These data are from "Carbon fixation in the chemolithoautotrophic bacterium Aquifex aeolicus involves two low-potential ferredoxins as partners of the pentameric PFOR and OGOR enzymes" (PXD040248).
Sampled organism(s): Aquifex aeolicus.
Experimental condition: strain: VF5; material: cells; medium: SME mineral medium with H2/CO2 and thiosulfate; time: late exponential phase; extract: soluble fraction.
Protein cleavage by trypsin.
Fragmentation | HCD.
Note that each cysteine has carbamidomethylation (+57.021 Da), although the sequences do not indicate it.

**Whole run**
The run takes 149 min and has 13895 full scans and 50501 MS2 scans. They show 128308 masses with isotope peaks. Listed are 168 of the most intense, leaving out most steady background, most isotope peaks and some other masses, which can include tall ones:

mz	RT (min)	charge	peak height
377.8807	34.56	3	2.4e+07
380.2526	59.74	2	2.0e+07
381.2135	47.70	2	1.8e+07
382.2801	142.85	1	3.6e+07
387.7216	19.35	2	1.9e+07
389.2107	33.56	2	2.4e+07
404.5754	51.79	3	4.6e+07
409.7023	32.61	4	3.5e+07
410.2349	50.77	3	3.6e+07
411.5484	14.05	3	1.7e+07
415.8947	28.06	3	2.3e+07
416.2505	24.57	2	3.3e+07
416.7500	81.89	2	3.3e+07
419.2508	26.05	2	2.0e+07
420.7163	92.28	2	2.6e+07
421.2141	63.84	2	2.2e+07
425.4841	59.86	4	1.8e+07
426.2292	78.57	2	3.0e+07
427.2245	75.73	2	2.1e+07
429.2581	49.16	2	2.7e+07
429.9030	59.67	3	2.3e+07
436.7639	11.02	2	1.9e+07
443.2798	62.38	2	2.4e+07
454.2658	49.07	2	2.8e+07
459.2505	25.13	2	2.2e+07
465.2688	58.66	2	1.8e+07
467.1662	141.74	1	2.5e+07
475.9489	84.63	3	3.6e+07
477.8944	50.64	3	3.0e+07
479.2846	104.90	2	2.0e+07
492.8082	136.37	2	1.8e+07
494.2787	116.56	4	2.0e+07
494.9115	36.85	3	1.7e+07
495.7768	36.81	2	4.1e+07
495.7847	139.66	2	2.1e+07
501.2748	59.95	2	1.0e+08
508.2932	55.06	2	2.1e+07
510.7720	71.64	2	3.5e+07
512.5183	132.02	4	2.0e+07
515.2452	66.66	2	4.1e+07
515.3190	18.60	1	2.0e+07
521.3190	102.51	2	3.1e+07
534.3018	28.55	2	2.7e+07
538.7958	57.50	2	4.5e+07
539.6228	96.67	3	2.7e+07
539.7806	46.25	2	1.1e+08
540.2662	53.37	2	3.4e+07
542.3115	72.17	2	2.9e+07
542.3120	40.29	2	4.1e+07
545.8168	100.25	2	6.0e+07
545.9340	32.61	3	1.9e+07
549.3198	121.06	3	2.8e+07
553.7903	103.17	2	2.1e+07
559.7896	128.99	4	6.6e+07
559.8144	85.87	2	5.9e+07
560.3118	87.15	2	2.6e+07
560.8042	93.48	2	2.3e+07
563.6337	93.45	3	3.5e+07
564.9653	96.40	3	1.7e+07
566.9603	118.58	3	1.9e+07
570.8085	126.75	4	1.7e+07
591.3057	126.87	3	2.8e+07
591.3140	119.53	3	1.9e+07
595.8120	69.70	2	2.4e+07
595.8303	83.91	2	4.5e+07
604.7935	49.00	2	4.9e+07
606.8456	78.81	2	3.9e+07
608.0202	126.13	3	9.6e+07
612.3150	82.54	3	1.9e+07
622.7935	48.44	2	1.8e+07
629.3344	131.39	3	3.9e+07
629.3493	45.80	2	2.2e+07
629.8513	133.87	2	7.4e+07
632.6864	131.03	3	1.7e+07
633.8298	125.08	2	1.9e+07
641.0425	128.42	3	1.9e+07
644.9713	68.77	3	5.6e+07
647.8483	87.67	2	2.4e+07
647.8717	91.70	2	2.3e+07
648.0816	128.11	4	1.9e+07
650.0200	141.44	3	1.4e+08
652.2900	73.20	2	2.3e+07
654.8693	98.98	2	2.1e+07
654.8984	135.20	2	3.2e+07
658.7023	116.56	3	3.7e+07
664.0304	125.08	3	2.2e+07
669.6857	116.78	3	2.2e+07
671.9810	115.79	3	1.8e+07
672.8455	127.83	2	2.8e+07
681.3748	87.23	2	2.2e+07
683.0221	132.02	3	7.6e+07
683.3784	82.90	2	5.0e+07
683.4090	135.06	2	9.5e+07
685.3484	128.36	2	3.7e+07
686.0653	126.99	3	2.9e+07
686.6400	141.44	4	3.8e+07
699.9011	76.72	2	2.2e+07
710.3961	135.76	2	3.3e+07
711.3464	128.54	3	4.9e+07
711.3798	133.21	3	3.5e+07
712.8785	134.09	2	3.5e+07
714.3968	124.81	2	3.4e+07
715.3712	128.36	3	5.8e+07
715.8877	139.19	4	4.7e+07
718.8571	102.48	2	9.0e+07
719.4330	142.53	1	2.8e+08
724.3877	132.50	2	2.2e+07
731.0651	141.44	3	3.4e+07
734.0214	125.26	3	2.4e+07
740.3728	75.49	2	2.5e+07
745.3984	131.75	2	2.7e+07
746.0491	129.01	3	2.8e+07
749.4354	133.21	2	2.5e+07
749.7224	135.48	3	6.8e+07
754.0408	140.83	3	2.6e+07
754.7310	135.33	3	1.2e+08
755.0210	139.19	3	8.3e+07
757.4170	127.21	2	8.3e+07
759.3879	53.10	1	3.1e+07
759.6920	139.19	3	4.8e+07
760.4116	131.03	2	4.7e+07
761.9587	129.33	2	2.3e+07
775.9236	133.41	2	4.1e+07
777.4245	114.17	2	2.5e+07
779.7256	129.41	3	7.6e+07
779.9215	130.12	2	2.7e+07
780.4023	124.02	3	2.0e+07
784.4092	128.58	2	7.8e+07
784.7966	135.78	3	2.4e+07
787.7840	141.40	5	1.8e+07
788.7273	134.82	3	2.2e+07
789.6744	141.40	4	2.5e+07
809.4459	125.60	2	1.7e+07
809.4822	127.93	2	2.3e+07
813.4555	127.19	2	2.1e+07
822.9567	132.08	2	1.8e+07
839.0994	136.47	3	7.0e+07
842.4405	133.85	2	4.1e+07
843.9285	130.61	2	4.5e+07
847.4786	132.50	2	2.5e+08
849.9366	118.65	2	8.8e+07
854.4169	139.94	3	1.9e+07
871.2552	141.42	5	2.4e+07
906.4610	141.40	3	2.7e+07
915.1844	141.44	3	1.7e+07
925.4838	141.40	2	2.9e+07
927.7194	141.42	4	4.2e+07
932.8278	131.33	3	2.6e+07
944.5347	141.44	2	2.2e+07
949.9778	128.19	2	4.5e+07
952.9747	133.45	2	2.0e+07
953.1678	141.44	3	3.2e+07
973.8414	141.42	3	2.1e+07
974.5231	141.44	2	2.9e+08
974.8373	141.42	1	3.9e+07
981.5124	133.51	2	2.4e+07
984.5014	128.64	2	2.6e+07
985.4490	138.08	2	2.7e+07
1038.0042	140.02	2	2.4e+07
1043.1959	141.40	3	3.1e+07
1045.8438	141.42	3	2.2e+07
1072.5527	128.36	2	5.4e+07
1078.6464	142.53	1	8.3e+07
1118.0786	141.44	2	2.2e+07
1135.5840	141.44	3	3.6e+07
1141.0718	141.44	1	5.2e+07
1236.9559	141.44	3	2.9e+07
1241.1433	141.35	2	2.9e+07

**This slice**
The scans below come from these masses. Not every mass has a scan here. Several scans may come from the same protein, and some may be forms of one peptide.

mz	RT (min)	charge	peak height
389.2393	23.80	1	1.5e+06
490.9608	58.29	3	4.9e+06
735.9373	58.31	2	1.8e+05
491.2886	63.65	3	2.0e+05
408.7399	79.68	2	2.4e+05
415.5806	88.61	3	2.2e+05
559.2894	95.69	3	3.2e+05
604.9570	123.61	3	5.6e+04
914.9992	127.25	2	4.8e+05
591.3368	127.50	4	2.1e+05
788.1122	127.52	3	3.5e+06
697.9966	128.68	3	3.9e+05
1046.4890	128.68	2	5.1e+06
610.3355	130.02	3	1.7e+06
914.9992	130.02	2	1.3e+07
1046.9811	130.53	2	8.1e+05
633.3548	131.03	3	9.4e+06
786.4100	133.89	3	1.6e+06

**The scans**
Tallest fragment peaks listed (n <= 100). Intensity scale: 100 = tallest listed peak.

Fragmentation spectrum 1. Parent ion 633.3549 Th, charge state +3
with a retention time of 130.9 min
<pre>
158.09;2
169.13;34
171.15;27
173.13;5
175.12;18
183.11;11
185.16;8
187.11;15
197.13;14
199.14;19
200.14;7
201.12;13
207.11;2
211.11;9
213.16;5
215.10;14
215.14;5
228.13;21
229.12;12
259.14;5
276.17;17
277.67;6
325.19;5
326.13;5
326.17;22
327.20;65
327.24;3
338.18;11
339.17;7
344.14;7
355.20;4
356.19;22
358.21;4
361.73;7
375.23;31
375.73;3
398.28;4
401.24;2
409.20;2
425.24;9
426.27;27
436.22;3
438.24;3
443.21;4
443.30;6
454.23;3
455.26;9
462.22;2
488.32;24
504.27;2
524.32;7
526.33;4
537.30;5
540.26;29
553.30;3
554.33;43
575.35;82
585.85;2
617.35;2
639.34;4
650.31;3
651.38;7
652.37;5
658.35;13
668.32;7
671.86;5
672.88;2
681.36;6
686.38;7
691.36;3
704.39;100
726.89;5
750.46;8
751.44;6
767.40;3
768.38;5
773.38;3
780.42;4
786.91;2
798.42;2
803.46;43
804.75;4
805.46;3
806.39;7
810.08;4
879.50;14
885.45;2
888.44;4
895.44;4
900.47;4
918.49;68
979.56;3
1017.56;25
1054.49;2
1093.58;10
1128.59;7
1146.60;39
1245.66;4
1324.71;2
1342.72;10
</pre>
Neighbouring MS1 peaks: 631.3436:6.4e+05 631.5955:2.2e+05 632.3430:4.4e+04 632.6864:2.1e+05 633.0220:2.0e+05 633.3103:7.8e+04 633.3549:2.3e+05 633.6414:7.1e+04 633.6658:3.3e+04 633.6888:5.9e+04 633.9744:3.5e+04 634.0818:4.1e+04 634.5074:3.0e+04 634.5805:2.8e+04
Fragment ions: none made
Peptide candidates: unknown
Some peaks fit a peptide that may have been co-isolated: VVQVQPVEVDVESLVTR, charge 3, m/z 632.69; its peaks: y1 at 175.12; b2 at 199.14; y2 at 276.17; b3 at 327.20; y3 at 375.23; b4 at 426.27; y4 at 488.32; b5 at 554.33; y5 at 575.35; b6 at 651.38; y6 at 704.39; b7 at 750.46; y7 at 803.46; b8 at 879.50; y8 at 918.49; y9 at 1017.56; y10 at 1146.60; y11 at 1245.66; y12 at 1342.72

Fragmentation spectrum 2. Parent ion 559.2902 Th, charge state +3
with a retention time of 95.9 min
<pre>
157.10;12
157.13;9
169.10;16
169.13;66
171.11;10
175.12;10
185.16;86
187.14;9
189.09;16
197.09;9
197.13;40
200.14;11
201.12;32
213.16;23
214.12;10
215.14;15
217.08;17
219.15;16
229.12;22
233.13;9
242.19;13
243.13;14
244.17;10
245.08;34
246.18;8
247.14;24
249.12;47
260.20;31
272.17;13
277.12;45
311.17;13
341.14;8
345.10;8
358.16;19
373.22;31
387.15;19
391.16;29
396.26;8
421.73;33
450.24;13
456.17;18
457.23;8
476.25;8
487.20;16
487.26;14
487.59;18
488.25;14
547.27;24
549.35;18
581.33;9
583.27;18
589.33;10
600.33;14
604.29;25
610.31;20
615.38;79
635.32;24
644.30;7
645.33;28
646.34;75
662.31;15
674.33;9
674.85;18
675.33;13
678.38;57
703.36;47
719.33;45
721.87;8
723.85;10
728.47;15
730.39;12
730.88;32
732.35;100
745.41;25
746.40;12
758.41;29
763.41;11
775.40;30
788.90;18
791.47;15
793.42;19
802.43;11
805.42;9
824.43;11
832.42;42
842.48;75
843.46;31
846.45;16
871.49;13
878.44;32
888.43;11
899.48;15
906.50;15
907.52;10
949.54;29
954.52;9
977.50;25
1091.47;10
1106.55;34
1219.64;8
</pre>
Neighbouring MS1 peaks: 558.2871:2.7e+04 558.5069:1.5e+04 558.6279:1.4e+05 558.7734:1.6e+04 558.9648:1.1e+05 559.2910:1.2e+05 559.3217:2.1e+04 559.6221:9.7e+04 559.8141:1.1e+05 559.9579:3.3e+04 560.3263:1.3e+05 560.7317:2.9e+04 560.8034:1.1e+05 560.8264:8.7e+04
Fragment ions: y1 at 175.12; y2 at 272.17; y3 at 373.22; y4 at 488.25; y5 at 635.32; y6 at 763.41; y7 at 878.44; y8 at 977.50; y9 at 1106.55; y10 at 1219.64; y10²⁺ at 610.31; y11²⁺ at 674.85; y12²⁺ at 732.35; y13²⁺ at 788.90; b2 at 213.16; b4 at 457.23; y12-NH3²⁺ at 723.85; a2 at 185.16; int. IDE at 358.16; int. DEIE at 487.20
Peptide candidates:
* VIDEIEVDKFDTPR (secure)
From: DUF2795 domain-containing protein (aq_600, O66859)
Probable second peptide in the scan: VNPENDVIEDVRFK, charge 3, m/z 558.62; its peaks: b2 at 214.12; b3 at 311.17; y4 at 549.35; y6 at 793.42; y7 at 906.50

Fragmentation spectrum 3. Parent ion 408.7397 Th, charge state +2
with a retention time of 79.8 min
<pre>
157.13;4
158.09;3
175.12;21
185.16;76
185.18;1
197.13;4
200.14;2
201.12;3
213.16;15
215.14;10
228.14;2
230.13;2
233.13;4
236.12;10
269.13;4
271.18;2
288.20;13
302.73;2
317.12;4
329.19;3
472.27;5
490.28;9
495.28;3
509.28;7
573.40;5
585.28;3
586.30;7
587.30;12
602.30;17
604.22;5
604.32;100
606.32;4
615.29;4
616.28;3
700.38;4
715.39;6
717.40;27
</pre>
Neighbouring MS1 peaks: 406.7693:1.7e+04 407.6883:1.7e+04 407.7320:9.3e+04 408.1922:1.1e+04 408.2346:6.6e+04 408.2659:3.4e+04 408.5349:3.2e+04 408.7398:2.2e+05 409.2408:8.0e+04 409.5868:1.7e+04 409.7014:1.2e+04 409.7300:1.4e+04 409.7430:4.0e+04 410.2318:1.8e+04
Fragment ions: none made
Peptide candidates: no confident match

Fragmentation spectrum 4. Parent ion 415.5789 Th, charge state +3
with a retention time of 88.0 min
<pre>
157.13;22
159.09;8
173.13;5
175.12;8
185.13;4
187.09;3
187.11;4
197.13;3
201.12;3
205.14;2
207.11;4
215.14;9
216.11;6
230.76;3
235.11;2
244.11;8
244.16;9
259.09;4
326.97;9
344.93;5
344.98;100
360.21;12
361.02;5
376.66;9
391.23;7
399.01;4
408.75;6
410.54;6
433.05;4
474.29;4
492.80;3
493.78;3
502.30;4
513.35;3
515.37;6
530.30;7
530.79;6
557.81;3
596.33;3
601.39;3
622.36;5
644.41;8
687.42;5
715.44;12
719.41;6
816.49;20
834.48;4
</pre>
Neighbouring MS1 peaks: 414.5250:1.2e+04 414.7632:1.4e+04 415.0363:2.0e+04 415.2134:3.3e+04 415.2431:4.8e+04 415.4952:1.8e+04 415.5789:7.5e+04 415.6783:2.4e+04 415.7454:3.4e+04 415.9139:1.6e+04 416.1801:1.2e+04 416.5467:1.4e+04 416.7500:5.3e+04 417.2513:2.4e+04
Fragment ions: y1 at 175.12; y4 at 515.37; y5 at 644.41; y6 at 715.44; y7 at 816.49; y7²⁺ at 408.75; y9²⁺ at 530.30; b2 at 185.13; a2 at 157.13; precursor²⁺ at 622.36; imm. W at 159.09
Peptide candidates:
* ALGWTAEVLKR picked at isotope +1 (secure)
From: DUF2795 domain-containing protein (aq_600, O66859)

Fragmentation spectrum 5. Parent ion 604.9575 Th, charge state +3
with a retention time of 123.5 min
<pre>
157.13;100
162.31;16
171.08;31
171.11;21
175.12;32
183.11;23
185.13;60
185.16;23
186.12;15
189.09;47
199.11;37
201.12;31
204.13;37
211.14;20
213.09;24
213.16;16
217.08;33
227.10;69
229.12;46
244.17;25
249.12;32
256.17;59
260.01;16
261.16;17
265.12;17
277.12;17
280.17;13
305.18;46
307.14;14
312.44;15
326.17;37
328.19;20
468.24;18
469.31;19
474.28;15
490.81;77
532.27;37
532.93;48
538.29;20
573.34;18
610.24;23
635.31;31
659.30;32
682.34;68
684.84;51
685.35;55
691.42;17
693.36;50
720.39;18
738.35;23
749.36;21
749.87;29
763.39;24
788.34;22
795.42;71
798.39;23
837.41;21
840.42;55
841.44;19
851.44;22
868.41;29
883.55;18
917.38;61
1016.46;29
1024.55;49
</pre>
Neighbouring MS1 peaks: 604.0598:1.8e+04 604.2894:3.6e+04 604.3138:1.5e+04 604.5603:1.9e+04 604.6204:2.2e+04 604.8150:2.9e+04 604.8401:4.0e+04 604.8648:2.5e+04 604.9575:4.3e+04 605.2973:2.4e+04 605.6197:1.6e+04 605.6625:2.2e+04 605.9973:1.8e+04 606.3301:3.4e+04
Fragment ions: none made
Peptide candidates: no reliable match

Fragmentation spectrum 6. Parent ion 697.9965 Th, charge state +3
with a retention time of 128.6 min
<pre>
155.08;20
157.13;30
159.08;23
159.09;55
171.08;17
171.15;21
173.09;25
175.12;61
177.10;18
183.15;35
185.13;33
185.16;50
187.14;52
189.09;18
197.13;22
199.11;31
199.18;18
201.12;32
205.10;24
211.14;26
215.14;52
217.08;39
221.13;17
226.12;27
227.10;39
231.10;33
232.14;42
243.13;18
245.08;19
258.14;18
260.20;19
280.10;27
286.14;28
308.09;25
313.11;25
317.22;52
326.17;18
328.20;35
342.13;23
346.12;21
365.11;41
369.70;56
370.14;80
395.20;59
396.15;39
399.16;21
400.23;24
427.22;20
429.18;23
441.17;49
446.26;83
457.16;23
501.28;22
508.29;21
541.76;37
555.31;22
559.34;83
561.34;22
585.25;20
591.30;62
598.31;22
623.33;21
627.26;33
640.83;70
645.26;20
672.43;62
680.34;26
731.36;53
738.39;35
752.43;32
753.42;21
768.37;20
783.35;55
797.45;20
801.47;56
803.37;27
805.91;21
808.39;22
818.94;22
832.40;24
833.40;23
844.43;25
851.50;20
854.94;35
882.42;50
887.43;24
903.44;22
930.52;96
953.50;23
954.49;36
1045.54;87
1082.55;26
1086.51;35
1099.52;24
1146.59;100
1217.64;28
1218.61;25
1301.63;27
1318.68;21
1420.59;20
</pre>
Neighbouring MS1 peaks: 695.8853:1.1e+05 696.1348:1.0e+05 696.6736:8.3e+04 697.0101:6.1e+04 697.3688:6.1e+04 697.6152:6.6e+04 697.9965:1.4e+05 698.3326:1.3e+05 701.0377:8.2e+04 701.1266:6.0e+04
Fragment ions: y2 at 260.20; y3 at 317.22; y4 at 446.26; y5 at 559.34; y6 at 672.43; y7 at 801.47; y8 at 930.52; y9 at 1045.54; y10 at 1146.59; y12 at 1318.68; b2 at 217.08; b6 at 645.26; y6-NH3²⁺ at 328.20; y14-H2O²⁺ at 808.39; b3-H2O at 313.11; b4-H2O at 370.14; b5-H2O at 441.17; b6-H2O at 627.26; a2 at 189.09; int. TDE at 346.12; imm. W at 159.09
Peptide candidates:
* ESNGAWETATDEEIIEGIK (secure)
From: Threonine synthase (thrC1, O66864)

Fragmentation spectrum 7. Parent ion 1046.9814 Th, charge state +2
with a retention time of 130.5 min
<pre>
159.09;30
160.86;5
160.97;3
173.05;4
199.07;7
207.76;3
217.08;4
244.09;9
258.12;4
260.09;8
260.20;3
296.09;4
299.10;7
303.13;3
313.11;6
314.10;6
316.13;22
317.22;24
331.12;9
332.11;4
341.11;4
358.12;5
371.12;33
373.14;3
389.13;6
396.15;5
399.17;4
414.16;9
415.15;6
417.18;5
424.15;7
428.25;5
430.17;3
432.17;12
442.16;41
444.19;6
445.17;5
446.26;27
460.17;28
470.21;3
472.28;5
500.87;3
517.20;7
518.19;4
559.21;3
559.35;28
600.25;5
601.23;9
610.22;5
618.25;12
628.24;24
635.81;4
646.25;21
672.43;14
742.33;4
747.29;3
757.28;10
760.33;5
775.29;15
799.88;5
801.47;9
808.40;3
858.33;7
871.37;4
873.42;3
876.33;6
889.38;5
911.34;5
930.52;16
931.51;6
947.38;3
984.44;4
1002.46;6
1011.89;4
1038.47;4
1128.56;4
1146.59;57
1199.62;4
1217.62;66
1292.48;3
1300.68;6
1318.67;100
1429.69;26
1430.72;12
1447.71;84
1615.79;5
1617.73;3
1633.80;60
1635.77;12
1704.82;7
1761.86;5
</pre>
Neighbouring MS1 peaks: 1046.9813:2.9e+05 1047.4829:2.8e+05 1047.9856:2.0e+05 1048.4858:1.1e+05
Compared with scan 6, the neutral mass is about 0.98 Da heavier. The peaks in common include scan 6's y3, y4, y5, y6, y7, y8, y10 and y12. Moved by the same mass: that scan's b6 to 646.25.
Fragment ions: y2 at 260.20; y3 at 317.22; y4 at 446.26; y5 at 559.35; y6 at 672.43; y7 at 801.47; y8 at 930.52; y10 at 1146.59; y11 at 1217.62; y12 at 1318.67; y13 at 1447.71; y14 at 1633.80; y15 at 1704.82; y16 at 1761.86; b2 at 217.08; b3 at 332.11; b4 at 389.13; b5 at 460.17; b6 at 646.25; b7 at 775.29; b8 at 876.33; b9 at 947.38; b12 at 1292.48; y4-H2O at 428.25; y10-H2O at 1128.56; y11-H2O at 1199.62; y12-H2O at 1300.68; y13-H2O at 1429.69; y14-H2O at 1615.79; y14-H2O²⁺ at 808.40; b2-H2O at 199.07; b3-H2O at 314.10; b4-H2O at 371.12; b5-H2O at 442.16; b6-H2O at 628.24; b7-H2O at 757.28; b8-H2O at 858.33; a5 at 432.17; a6 at 618.25; a7 at 747.29; precursor-NH3²⁺ at 1038.47; int. N(deam)G at 173.05; int. N(deam)GA at 244.09; int. AW at 258.12; int. SN(deam)G at 260.09; int. WE at 316.13; int. SN(deam)GA at 331.12; int. WET-H2O at 399.17; int. WET at 417.18; int. GAWE at 444.19; imm. W at 159.09
Peptide candidates:
* ESN(deam)GAWETATDEEIIEGIK (probable)
From: Threonine synthase (thrC1, O66864)

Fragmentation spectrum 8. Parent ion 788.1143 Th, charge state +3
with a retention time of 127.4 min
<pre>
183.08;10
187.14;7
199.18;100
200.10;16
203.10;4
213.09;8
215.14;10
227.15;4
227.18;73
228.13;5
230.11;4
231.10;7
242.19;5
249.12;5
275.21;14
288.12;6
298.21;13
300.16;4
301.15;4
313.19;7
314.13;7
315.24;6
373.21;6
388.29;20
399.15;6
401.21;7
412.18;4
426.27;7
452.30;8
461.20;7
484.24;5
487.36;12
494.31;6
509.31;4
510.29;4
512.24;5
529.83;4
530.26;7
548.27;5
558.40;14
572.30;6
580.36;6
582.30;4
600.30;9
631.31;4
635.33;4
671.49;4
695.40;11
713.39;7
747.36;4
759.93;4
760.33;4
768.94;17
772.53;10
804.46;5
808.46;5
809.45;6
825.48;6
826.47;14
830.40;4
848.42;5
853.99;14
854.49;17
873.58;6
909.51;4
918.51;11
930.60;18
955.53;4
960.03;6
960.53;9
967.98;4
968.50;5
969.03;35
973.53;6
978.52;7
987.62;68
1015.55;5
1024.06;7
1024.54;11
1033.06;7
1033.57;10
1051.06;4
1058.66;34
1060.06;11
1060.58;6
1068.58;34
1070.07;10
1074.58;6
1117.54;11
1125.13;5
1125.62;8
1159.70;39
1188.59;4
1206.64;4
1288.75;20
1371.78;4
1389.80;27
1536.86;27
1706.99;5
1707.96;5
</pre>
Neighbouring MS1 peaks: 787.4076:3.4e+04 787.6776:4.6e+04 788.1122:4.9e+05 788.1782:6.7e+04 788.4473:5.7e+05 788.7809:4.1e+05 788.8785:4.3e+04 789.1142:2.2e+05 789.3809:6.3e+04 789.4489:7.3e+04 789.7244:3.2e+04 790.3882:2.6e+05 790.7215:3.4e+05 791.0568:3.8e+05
Fragment ions: y2 at 275.21; y3 at 388.29; y4 at 487.36; y5 at 558.40; y6 at 671.49; y7 at 772.53; y8 at 873.58; y9 at 930.60; y10 at 987.62; y10²⁺ at 494.31; y11 at 1058.66; y11²⁺ at 529.83; y12 at 1159.70; y12²⁺ at 580.36; y13 at 1288.75; y14 at 1389.80; y14²⁺ at 695.40; y15 at 1536.86; y15²⁺ at 768.94; y16²⁺ at 825.48; y17²⁺ at 853.99; y18²⁺ at 918.51; y19²⁺ at 969.03; y20²⁺ at 1033.06; y21²⁺ at 1068.58; y22²⁺ at 1125.13; b2 at 227.18; b3 at 298.21; b4 at 426.27; b7 at 713.39; b8 at 826.47; b9 at 973.53; b10 at 1074.58; y14-H2O at 1371.78; y15-H2O²⁺ at 759.93; y18-H2O²⁺ at 909.51; y19-H2O²⁺ at 960.03; y19-NH3²⁺ at 960.53; y20-H2O²⁺ at 1024.06; y20-NH3²⁺ at 1024.54; y21-NH3²⁺ at 1060.06; b5-H2O at 509.31; b5-NH3 at 510.29; b8-H2O at 808.46; b9-H2O at 955.53; a2 at 199.18; int. TI-CO at 187.14; int. AQ at 200.10; int. TT at 203.10; int. TE-H2O at 213.09; int. TI at 215.14; int. QT at 230.11; int. TE at 231.10; int. LK at 242.19; int. FT at 249.12; int. TEG at 288.12; int. EGI at 300.16; int. AQT at 301.15; int. LAQ at 313.19; int. GTTI at 373.21; int. TEGI at 401.21; y17²⁺ 13C at 854.49; y20²⁺ 13C at 1033.57
Peptide candidates:
* LLAQTEGIFTETAGGTTIAVLKK (secure)
From: Threonine synthase (thrC1, O66864)

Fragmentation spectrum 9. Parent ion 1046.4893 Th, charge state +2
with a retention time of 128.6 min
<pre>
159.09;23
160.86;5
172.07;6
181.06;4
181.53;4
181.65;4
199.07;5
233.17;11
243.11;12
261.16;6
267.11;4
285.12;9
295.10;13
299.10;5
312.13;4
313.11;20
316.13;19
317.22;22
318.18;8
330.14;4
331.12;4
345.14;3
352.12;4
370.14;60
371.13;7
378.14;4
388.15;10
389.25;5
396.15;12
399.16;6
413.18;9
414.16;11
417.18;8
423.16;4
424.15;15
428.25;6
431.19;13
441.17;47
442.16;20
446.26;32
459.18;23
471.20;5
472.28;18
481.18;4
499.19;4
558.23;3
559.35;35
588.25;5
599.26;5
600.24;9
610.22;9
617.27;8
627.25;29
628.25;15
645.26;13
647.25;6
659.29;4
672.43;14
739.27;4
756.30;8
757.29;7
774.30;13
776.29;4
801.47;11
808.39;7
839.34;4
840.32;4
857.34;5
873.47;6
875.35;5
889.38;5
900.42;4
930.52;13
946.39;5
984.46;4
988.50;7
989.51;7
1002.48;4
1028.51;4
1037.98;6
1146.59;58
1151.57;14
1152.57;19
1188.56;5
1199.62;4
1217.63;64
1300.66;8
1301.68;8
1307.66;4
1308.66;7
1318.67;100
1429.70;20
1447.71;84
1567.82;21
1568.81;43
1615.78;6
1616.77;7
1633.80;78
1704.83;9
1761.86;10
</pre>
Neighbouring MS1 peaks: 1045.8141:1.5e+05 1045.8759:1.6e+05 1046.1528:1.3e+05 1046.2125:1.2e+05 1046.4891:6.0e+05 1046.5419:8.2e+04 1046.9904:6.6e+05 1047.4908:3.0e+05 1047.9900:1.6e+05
The same neutral mass as scan 6, at another charge and at about the same time. Recurring here: that scan's y3, y4, y5, y6, y7, y8, y10 and y12.
Fragment ions: y3 at 317.22; y4 at 446.26; y5 at 559.35; y6 at 672.43; y7 at 801.47; y8 at 930.52; y10 at 1146.59; y11 at 1217.63; y12 at 1318.67; y13 at 1447.71; y14 at 1633.80; y15 at 1704.83; y16 at 1761.86; b3 at 331.12; b4 at 388.15; b5 at 459.18; b6 at 645.26; b7 at 774.30; b8 at 875.35; b9 at 946.39; y4-H2O at 428.25; y9-NH3 at 1028.51; y11-H2O at 1199.62; y12-H2O at 1300.66; y13-H2O at 1429.70; y14-H2O at 1615.78; y14-NH3 at 1616.77; y14-H2O²⁺ at 808.39; b2-H2O at 199.07; b3-H2O at 313.11; b4-H2O at 370.14; b5-H2O at 441.17; b5-NH3 at 442.16; b6-H2O at 627.25; b7-H2O at 756.30; b8-H2O at 857.34; a5 at 431.19; a6 at 617.27; precursor-NH3²⁺ at 1037.98; int. NG at 172.07; int. WE at 316.13; int. SNGA at 330.14; int. WET-H2O at 399.16; int. WET at 417.18; imm. W at 159.09
Peptide candidates:
* ESNGAWETATDEEIIEGIK (secure)
From: Threonine synthase (thrC1, O66864)

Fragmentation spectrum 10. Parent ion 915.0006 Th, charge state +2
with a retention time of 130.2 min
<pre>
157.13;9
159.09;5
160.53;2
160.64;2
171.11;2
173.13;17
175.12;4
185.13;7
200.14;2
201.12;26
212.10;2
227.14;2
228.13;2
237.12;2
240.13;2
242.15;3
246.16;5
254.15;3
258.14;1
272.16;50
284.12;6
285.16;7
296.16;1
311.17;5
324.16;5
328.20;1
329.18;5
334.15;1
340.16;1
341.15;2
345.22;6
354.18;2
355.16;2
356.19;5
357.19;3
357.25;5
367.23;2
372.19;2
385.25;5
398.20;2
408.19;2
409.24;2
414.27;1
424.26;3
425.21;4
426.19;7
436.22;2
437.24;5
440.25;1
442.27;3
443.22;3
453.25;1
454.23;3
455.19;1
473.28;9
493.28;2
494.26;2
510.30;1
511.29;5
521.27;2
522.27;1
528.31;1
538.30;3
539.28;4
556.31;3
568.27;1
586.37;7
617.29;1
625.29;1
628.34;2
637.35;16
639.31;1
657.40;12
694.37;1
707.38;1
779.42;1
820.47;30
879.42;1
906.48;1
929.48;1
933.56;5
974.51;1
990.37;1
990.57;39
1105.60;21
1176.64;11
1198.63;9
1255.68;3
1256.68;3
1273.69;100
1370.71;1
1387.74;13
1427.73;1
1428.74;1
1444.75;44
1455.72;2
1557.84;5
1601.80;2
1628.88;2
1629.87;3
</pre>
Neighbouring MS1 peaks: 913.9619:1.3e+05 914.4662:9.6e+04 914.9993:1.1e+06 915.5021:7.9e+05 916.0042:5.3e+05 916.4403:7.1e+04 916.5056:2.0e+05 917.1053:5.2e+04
Fragment ions: y1 at 175.12; y2 at 246.16; y3 at 345.22; y4 at 473.28; y5 at 586.37; y6 at 657.40; y7 at 820.47; y8 at 933.56; y9 at 990.57; y10 at 1105.60; y11 at 1176.64; y12 at 1273.69; y12²⁺ at 637.35; y13 at 1387.74; y13²⁺ at 694.37; y14 at 1444.75; y15 at 1557.84; y15²⁺ at 779.42; y16 at 1628.88; b2 at 201.12; b3 at 272.16; b4 at 385.25; b5 at 442.27; b6 at 556.31; y3-NH3 at 328.20; y12-H2O at 1255.68; y12-H2O²⁺ at 628.34; y13-NH3 at 1370.71; y14-NH3 at 1427.73; b3-H2O at 254.15; b4-H2O at 367.23; b5-H2O at 424.26; b6-H2O at 538.30; b6-NH3 at 539.28; b8-NH3 at 707.38; b10-NH3 at 879.42; a2 at 173.13; a4 at 357.25; a5 at 414.27; a6 at 528.31; precursor-NH3²⁺ at 906.48; int. IA-CO at 157.13; int. IG at 171.11; int. IA at 185.13; int. QV-CO at 200.14; int. NP at 212.10; int. QV at 228.13; int. LQ at 242.15; int. PAD at 284.12; int. IGN at 285.16; int. GNPA at 340.16; int. PADG at 341.15; int. AIGN at 356.19; int. PADGI at 454.23; int. PADGIY at 617.29; y12-H2O 13C at 1256.68; y14-NH3 13C at 1428.74; y16 13C at 1629.87
Peptide candidates:
* SIAIGNPADGIYALQVAR (secure)
From: Threonine synthase (thrC1, O66864)

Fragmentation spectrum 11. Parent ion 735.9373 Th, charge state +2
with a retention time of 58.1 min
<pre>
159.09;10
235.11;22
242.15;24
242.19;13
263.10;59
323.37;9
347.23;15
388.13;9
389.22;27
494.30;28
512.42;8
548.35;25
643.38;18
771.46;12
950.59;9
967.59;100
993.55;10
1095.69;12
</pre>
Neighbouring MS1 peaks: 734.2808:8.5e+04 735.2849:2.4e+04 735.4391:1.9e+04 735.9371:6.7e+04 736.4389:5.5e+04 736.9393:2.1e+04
Fragment ions: y6 at 643.38; y9 at 967.59; y10 at 1095.69; y10²⁺ at 548.35; b2 at 263.10; a2 at 235.11; int. IK at 242.19
Peptide candidates:
* DFIKPVKPNTIAK (probable)
From: Threonine synthase (thrC1, O66864)

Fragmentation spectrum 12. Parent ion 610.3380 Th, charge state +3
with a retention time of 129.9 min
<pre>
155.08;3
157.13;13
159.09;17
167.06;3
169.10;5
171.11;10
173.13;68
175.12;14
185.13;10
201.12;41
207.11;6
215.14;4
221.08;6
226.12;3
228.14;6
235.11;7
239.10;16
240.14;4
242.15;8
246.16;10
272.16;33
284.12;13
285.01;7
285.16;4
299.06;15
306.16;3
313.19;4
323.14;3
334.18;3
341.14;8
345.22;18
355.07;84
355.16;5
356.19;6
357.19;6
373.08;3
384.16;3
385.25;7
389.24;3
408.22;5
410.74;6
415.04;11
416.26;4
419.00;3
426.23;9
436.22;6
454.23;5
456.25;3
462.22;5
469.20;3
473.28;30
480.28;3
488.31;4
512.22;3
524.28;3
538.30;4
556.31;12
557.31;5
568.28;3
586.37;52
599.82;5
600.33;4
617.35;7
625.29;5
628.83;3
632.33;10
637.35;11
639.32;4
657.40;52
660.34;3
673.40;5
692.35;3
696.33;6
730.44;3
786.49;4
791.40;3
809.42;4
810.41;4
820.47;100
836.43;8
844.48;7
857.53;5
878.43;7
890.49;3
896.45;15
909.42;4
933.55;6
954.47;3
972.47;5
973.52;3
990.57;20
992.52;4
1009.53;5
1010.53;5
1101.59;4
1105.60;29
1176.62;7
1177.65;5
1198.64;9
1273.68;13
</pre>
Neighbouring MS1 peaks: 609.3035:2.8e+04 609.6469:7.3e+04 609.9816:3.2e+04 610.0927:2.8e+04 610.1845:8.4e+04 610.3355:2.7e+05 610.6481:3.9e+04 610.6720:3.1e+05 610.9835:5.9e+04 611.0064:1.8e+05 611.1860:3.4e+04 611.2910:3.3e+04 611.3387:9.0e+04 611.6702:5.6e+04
The same neutral mass as scan 10, in a different charge state and at about the same time. Shared peaks include that scan's y6, y7, y8, y9, y10, y11, y12 and y12²⁺.
Fragment ions: y1 at 175.12; y2 at 246.16; y3 at 345.22; y4 at 473.28; y5 at 586.37; y6 at 657.40; y7 at 820.47; y7²⁺ at 410.74; y8 at 933.55; y9 at 990.57; y10 at 1105.60; y11 at 1176.62; y12 at 1273.68; y12²⁺ at 637.35; b2 at 201.12; b3 at 272.16; b4 at 385.25; b6 at 556.31; b10 at 896.45; b11 at 1009.53; y4-NH3 at 456.25; y12-NH3²⁺ at 628.83; b6-H2O at 538.30; b10-H2O at 878.43; a2 at 173.13; int. IA-CO at 157.13; int. PA at 169.10; int. IG at 171.11; int. IA at 185.13; int. YA-CO at 207.11; int. QV at 228.14; int. YA at 235.11; int. LQ at 242.15; int. PAD at 284.12; int. IGN at 285.16; int. ALQ at 313.19; int. PADG at 341.14; int. AIGN at 356.19; int. PADGI at 454.23; b11 13C at 1010.53
Peptide candidates:
* SIAIGNPADGIYALQVAR (secure)
From: Threonine synthase (thrC1, O66864)

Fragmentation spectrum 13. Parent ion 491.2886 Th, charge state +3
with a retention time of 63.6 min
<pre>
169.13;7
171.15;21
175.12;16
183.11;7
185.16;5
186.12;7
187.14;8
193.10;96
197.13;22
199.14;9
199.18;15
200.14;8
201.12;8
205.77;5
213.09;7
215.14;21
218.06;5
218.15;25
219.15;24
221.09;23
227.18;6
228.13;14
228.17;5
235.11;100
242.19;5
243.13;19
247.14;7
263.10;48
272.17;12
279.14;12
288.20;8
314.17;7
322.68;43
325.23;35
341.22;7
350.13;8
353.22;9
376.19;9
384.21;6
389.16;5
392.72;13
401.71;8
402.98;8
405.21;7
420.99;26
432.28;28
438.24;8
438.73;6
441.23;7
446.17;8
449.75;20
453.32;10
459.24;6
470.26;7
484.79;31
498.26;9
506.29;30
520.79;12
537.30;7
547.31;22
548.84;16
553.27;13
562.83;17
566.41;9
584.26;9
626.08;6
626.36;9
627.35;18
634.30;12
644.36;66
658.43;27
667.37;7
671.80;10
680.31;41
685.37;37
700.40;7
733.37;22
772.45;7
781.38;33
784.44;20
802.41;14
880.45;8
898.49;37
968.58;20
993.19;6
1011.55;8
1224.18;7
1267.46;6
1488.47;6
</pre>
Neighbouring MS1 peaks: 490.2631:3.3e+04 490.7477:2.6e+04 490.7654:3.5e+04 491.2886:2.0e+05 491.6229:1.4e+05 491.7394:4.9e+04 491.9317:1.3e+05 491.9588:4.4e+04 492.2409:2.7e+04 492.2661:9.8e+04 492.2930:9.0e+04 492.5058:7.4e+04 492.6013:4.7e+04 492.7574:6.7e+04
Compared with scan 11, the neutral mass is about 0.98 Da heavier. Shared peaks include scan 11's b2. Shifted by that mass, divided by the ion's charge: that scan's y6 to 644.36, y9 to 968.58, y10²⁺ to 548.84.
Fragment ions: y2 at 218.15; y4 at 432.28; y5 at 547.31; y6 at 644.36; y6²⁺ at 322.68; y7 at 772.45; y9 at 968.58; y9²⁺ at 484.79; y10²⁺ at 548.84; b2 at 263.10; b3 at 376.19; b6 at 700.40; b9²⁺ at 520.79; y2-H2O at 200.14; y2-NH3 at 201.12; y6-H2O at 626.36; y6-NH3²⁺ at 314.17; a2 at 235.11; int. KPV at 325.23; int. KPVK at 453.32; int. PVKPN(deam) at 537.30
Peptide candidates:
* DFIKPVKPN(deam)TIAK (secure)
From: Threonine synthase (thrC1, O66864)

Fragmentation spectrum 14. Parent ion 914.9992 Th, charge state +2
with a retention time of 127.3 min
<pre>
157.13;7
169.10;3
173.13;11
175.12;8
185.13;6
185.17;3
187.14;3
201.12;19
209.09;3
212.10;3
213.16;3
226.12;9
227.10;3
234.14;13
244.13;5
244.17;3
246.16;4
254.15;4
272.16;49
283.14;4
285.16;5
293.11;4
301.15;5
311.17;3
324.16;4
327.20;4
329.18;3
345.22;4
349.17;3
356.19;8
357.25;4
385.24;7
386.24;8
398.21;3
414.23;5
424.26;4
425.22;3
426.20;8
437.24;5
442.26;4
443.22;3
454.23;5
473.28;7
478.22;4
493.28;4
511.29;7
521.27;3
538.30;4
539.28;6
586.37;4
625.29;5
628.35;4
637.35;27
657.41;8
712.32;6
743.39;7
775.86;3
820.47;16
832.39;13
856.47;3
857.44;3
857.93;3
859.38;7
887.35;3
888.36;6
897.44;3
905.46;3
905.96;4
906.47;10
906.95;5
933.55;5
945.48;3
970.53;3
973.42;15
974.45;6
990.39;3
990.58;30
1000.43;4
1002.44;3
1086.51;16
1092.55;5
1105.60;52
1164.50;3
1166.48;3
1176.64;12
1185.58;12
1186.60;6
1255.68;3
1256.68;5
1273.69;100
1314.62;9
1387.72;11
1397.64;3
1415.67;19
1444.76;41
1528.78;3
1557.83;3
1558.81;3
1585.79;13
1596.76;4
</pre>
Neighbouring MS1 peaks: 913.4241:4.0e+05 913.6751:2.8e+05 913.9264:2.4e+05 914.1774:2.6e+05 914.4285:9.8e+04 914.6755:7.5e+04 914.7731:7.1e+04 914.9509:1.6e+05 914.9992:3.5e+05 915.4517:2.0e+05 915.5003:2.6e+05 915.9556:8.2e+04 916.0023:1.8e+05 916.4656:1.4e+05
The same precursor as scan 10, but 3 min earlier. Shared peaks include scan 10's y9, y10, y11, y12, y12²⁺, y13, y14 and y15.
Fragment ions: y1 at 175.12; y2 at 246.16; y3 at 345.22; y4 at 473.28; y5 at 586.37; y6 at 657.41; y7 at 820.47; y8 at 933.55; y9 at 990.58; y10 at 1105.60; y11 at 1176.64; y12 at 1273.69; y12²⁺ at 637.35; y13 at 1387.72; y14 at 1444.76; y15 at 1557.83; b2 at 201.12; b3 at 272.16; b4 at 385.24; b5 at 442.26; y12-H2O at 1255.68; y12-NH3 at 1256.68; y12-H2O²⁺ at 628.35; b3-H2O at 254.15; b5-H2O at 424.26; b6-H2O at 538.30; b6-NH3 at 539.28; a2 at 173.13; a3 at 244.17; a4 at 357.25; int. IA-CO at 157.13; int. PA at 169.10; int. IA at 185.13; int. NP at 212.10; int. NPA at 283.14; int. IGN at 285.16; int. AIGN at 356.19; int. PADGI at 454.23
Peptide candidates:
* SIAIGNPADGIYALQVAR (secure)
From: Threonine synthase (thrC1, O66864)

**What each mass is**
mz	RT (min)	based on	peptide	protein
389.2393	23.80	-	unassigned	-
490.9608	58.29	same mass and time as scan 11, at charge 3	DFIKPVKPNTIAK	thrC1
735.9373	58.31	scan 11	DFIKPVKPNTIAK	thrC1
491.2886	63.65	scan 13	DFIKPVKPN(deam)TIAK	thrC1
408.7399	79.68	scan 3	unassigned	-
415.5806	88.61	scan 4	ALGWTAEVLKR picked at isotope +1	DUF2795 domain-containing protein (O66859)
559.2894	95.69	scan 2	VIDEIEVDKFDTPR	DUF2795 domain-containing protein (O66859)
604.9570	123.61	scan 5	unassigned	-
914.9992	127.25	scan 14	SIAIGNPADGIYALQVAR	thrC1
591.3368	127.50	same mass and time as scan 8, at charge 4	LLAQTEGIFTETAGGTTIAVLKK	thrC1
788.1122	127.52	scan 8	LLAQTEGIFTETAGGTTIAVLKK	thrC1
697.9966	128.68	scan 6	ESNGAWETATDEEIIEGIK	thrC1
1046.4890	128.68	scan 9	ESNGAWETATDEEIIEGIK	thrC1
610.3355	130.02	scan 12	SIAIGNPADGIYALQVAR	thrC1
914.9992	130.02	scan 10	SIAIGNPADGIYALQVAR	thrC1
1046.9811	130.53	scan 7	ESN(deam)GAWETATDEEIIEGIK	thrC1
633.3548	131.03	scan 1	unassigned	-
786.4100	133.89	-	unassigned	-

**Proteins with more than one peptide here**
- Scans 2 and 4: 2 peptides of DUF2795 domain-containing protein (aq_600, O66859). These scans cover residues 8-18 and 48-61 of its 160 residues.
- Scans 6, 7, 8, 9, 10, 11, 12, 13 and 14: 4 peptides of Threonine synthase (thrC1, O66864). These scans cover residues 284-356 of its 409 residues.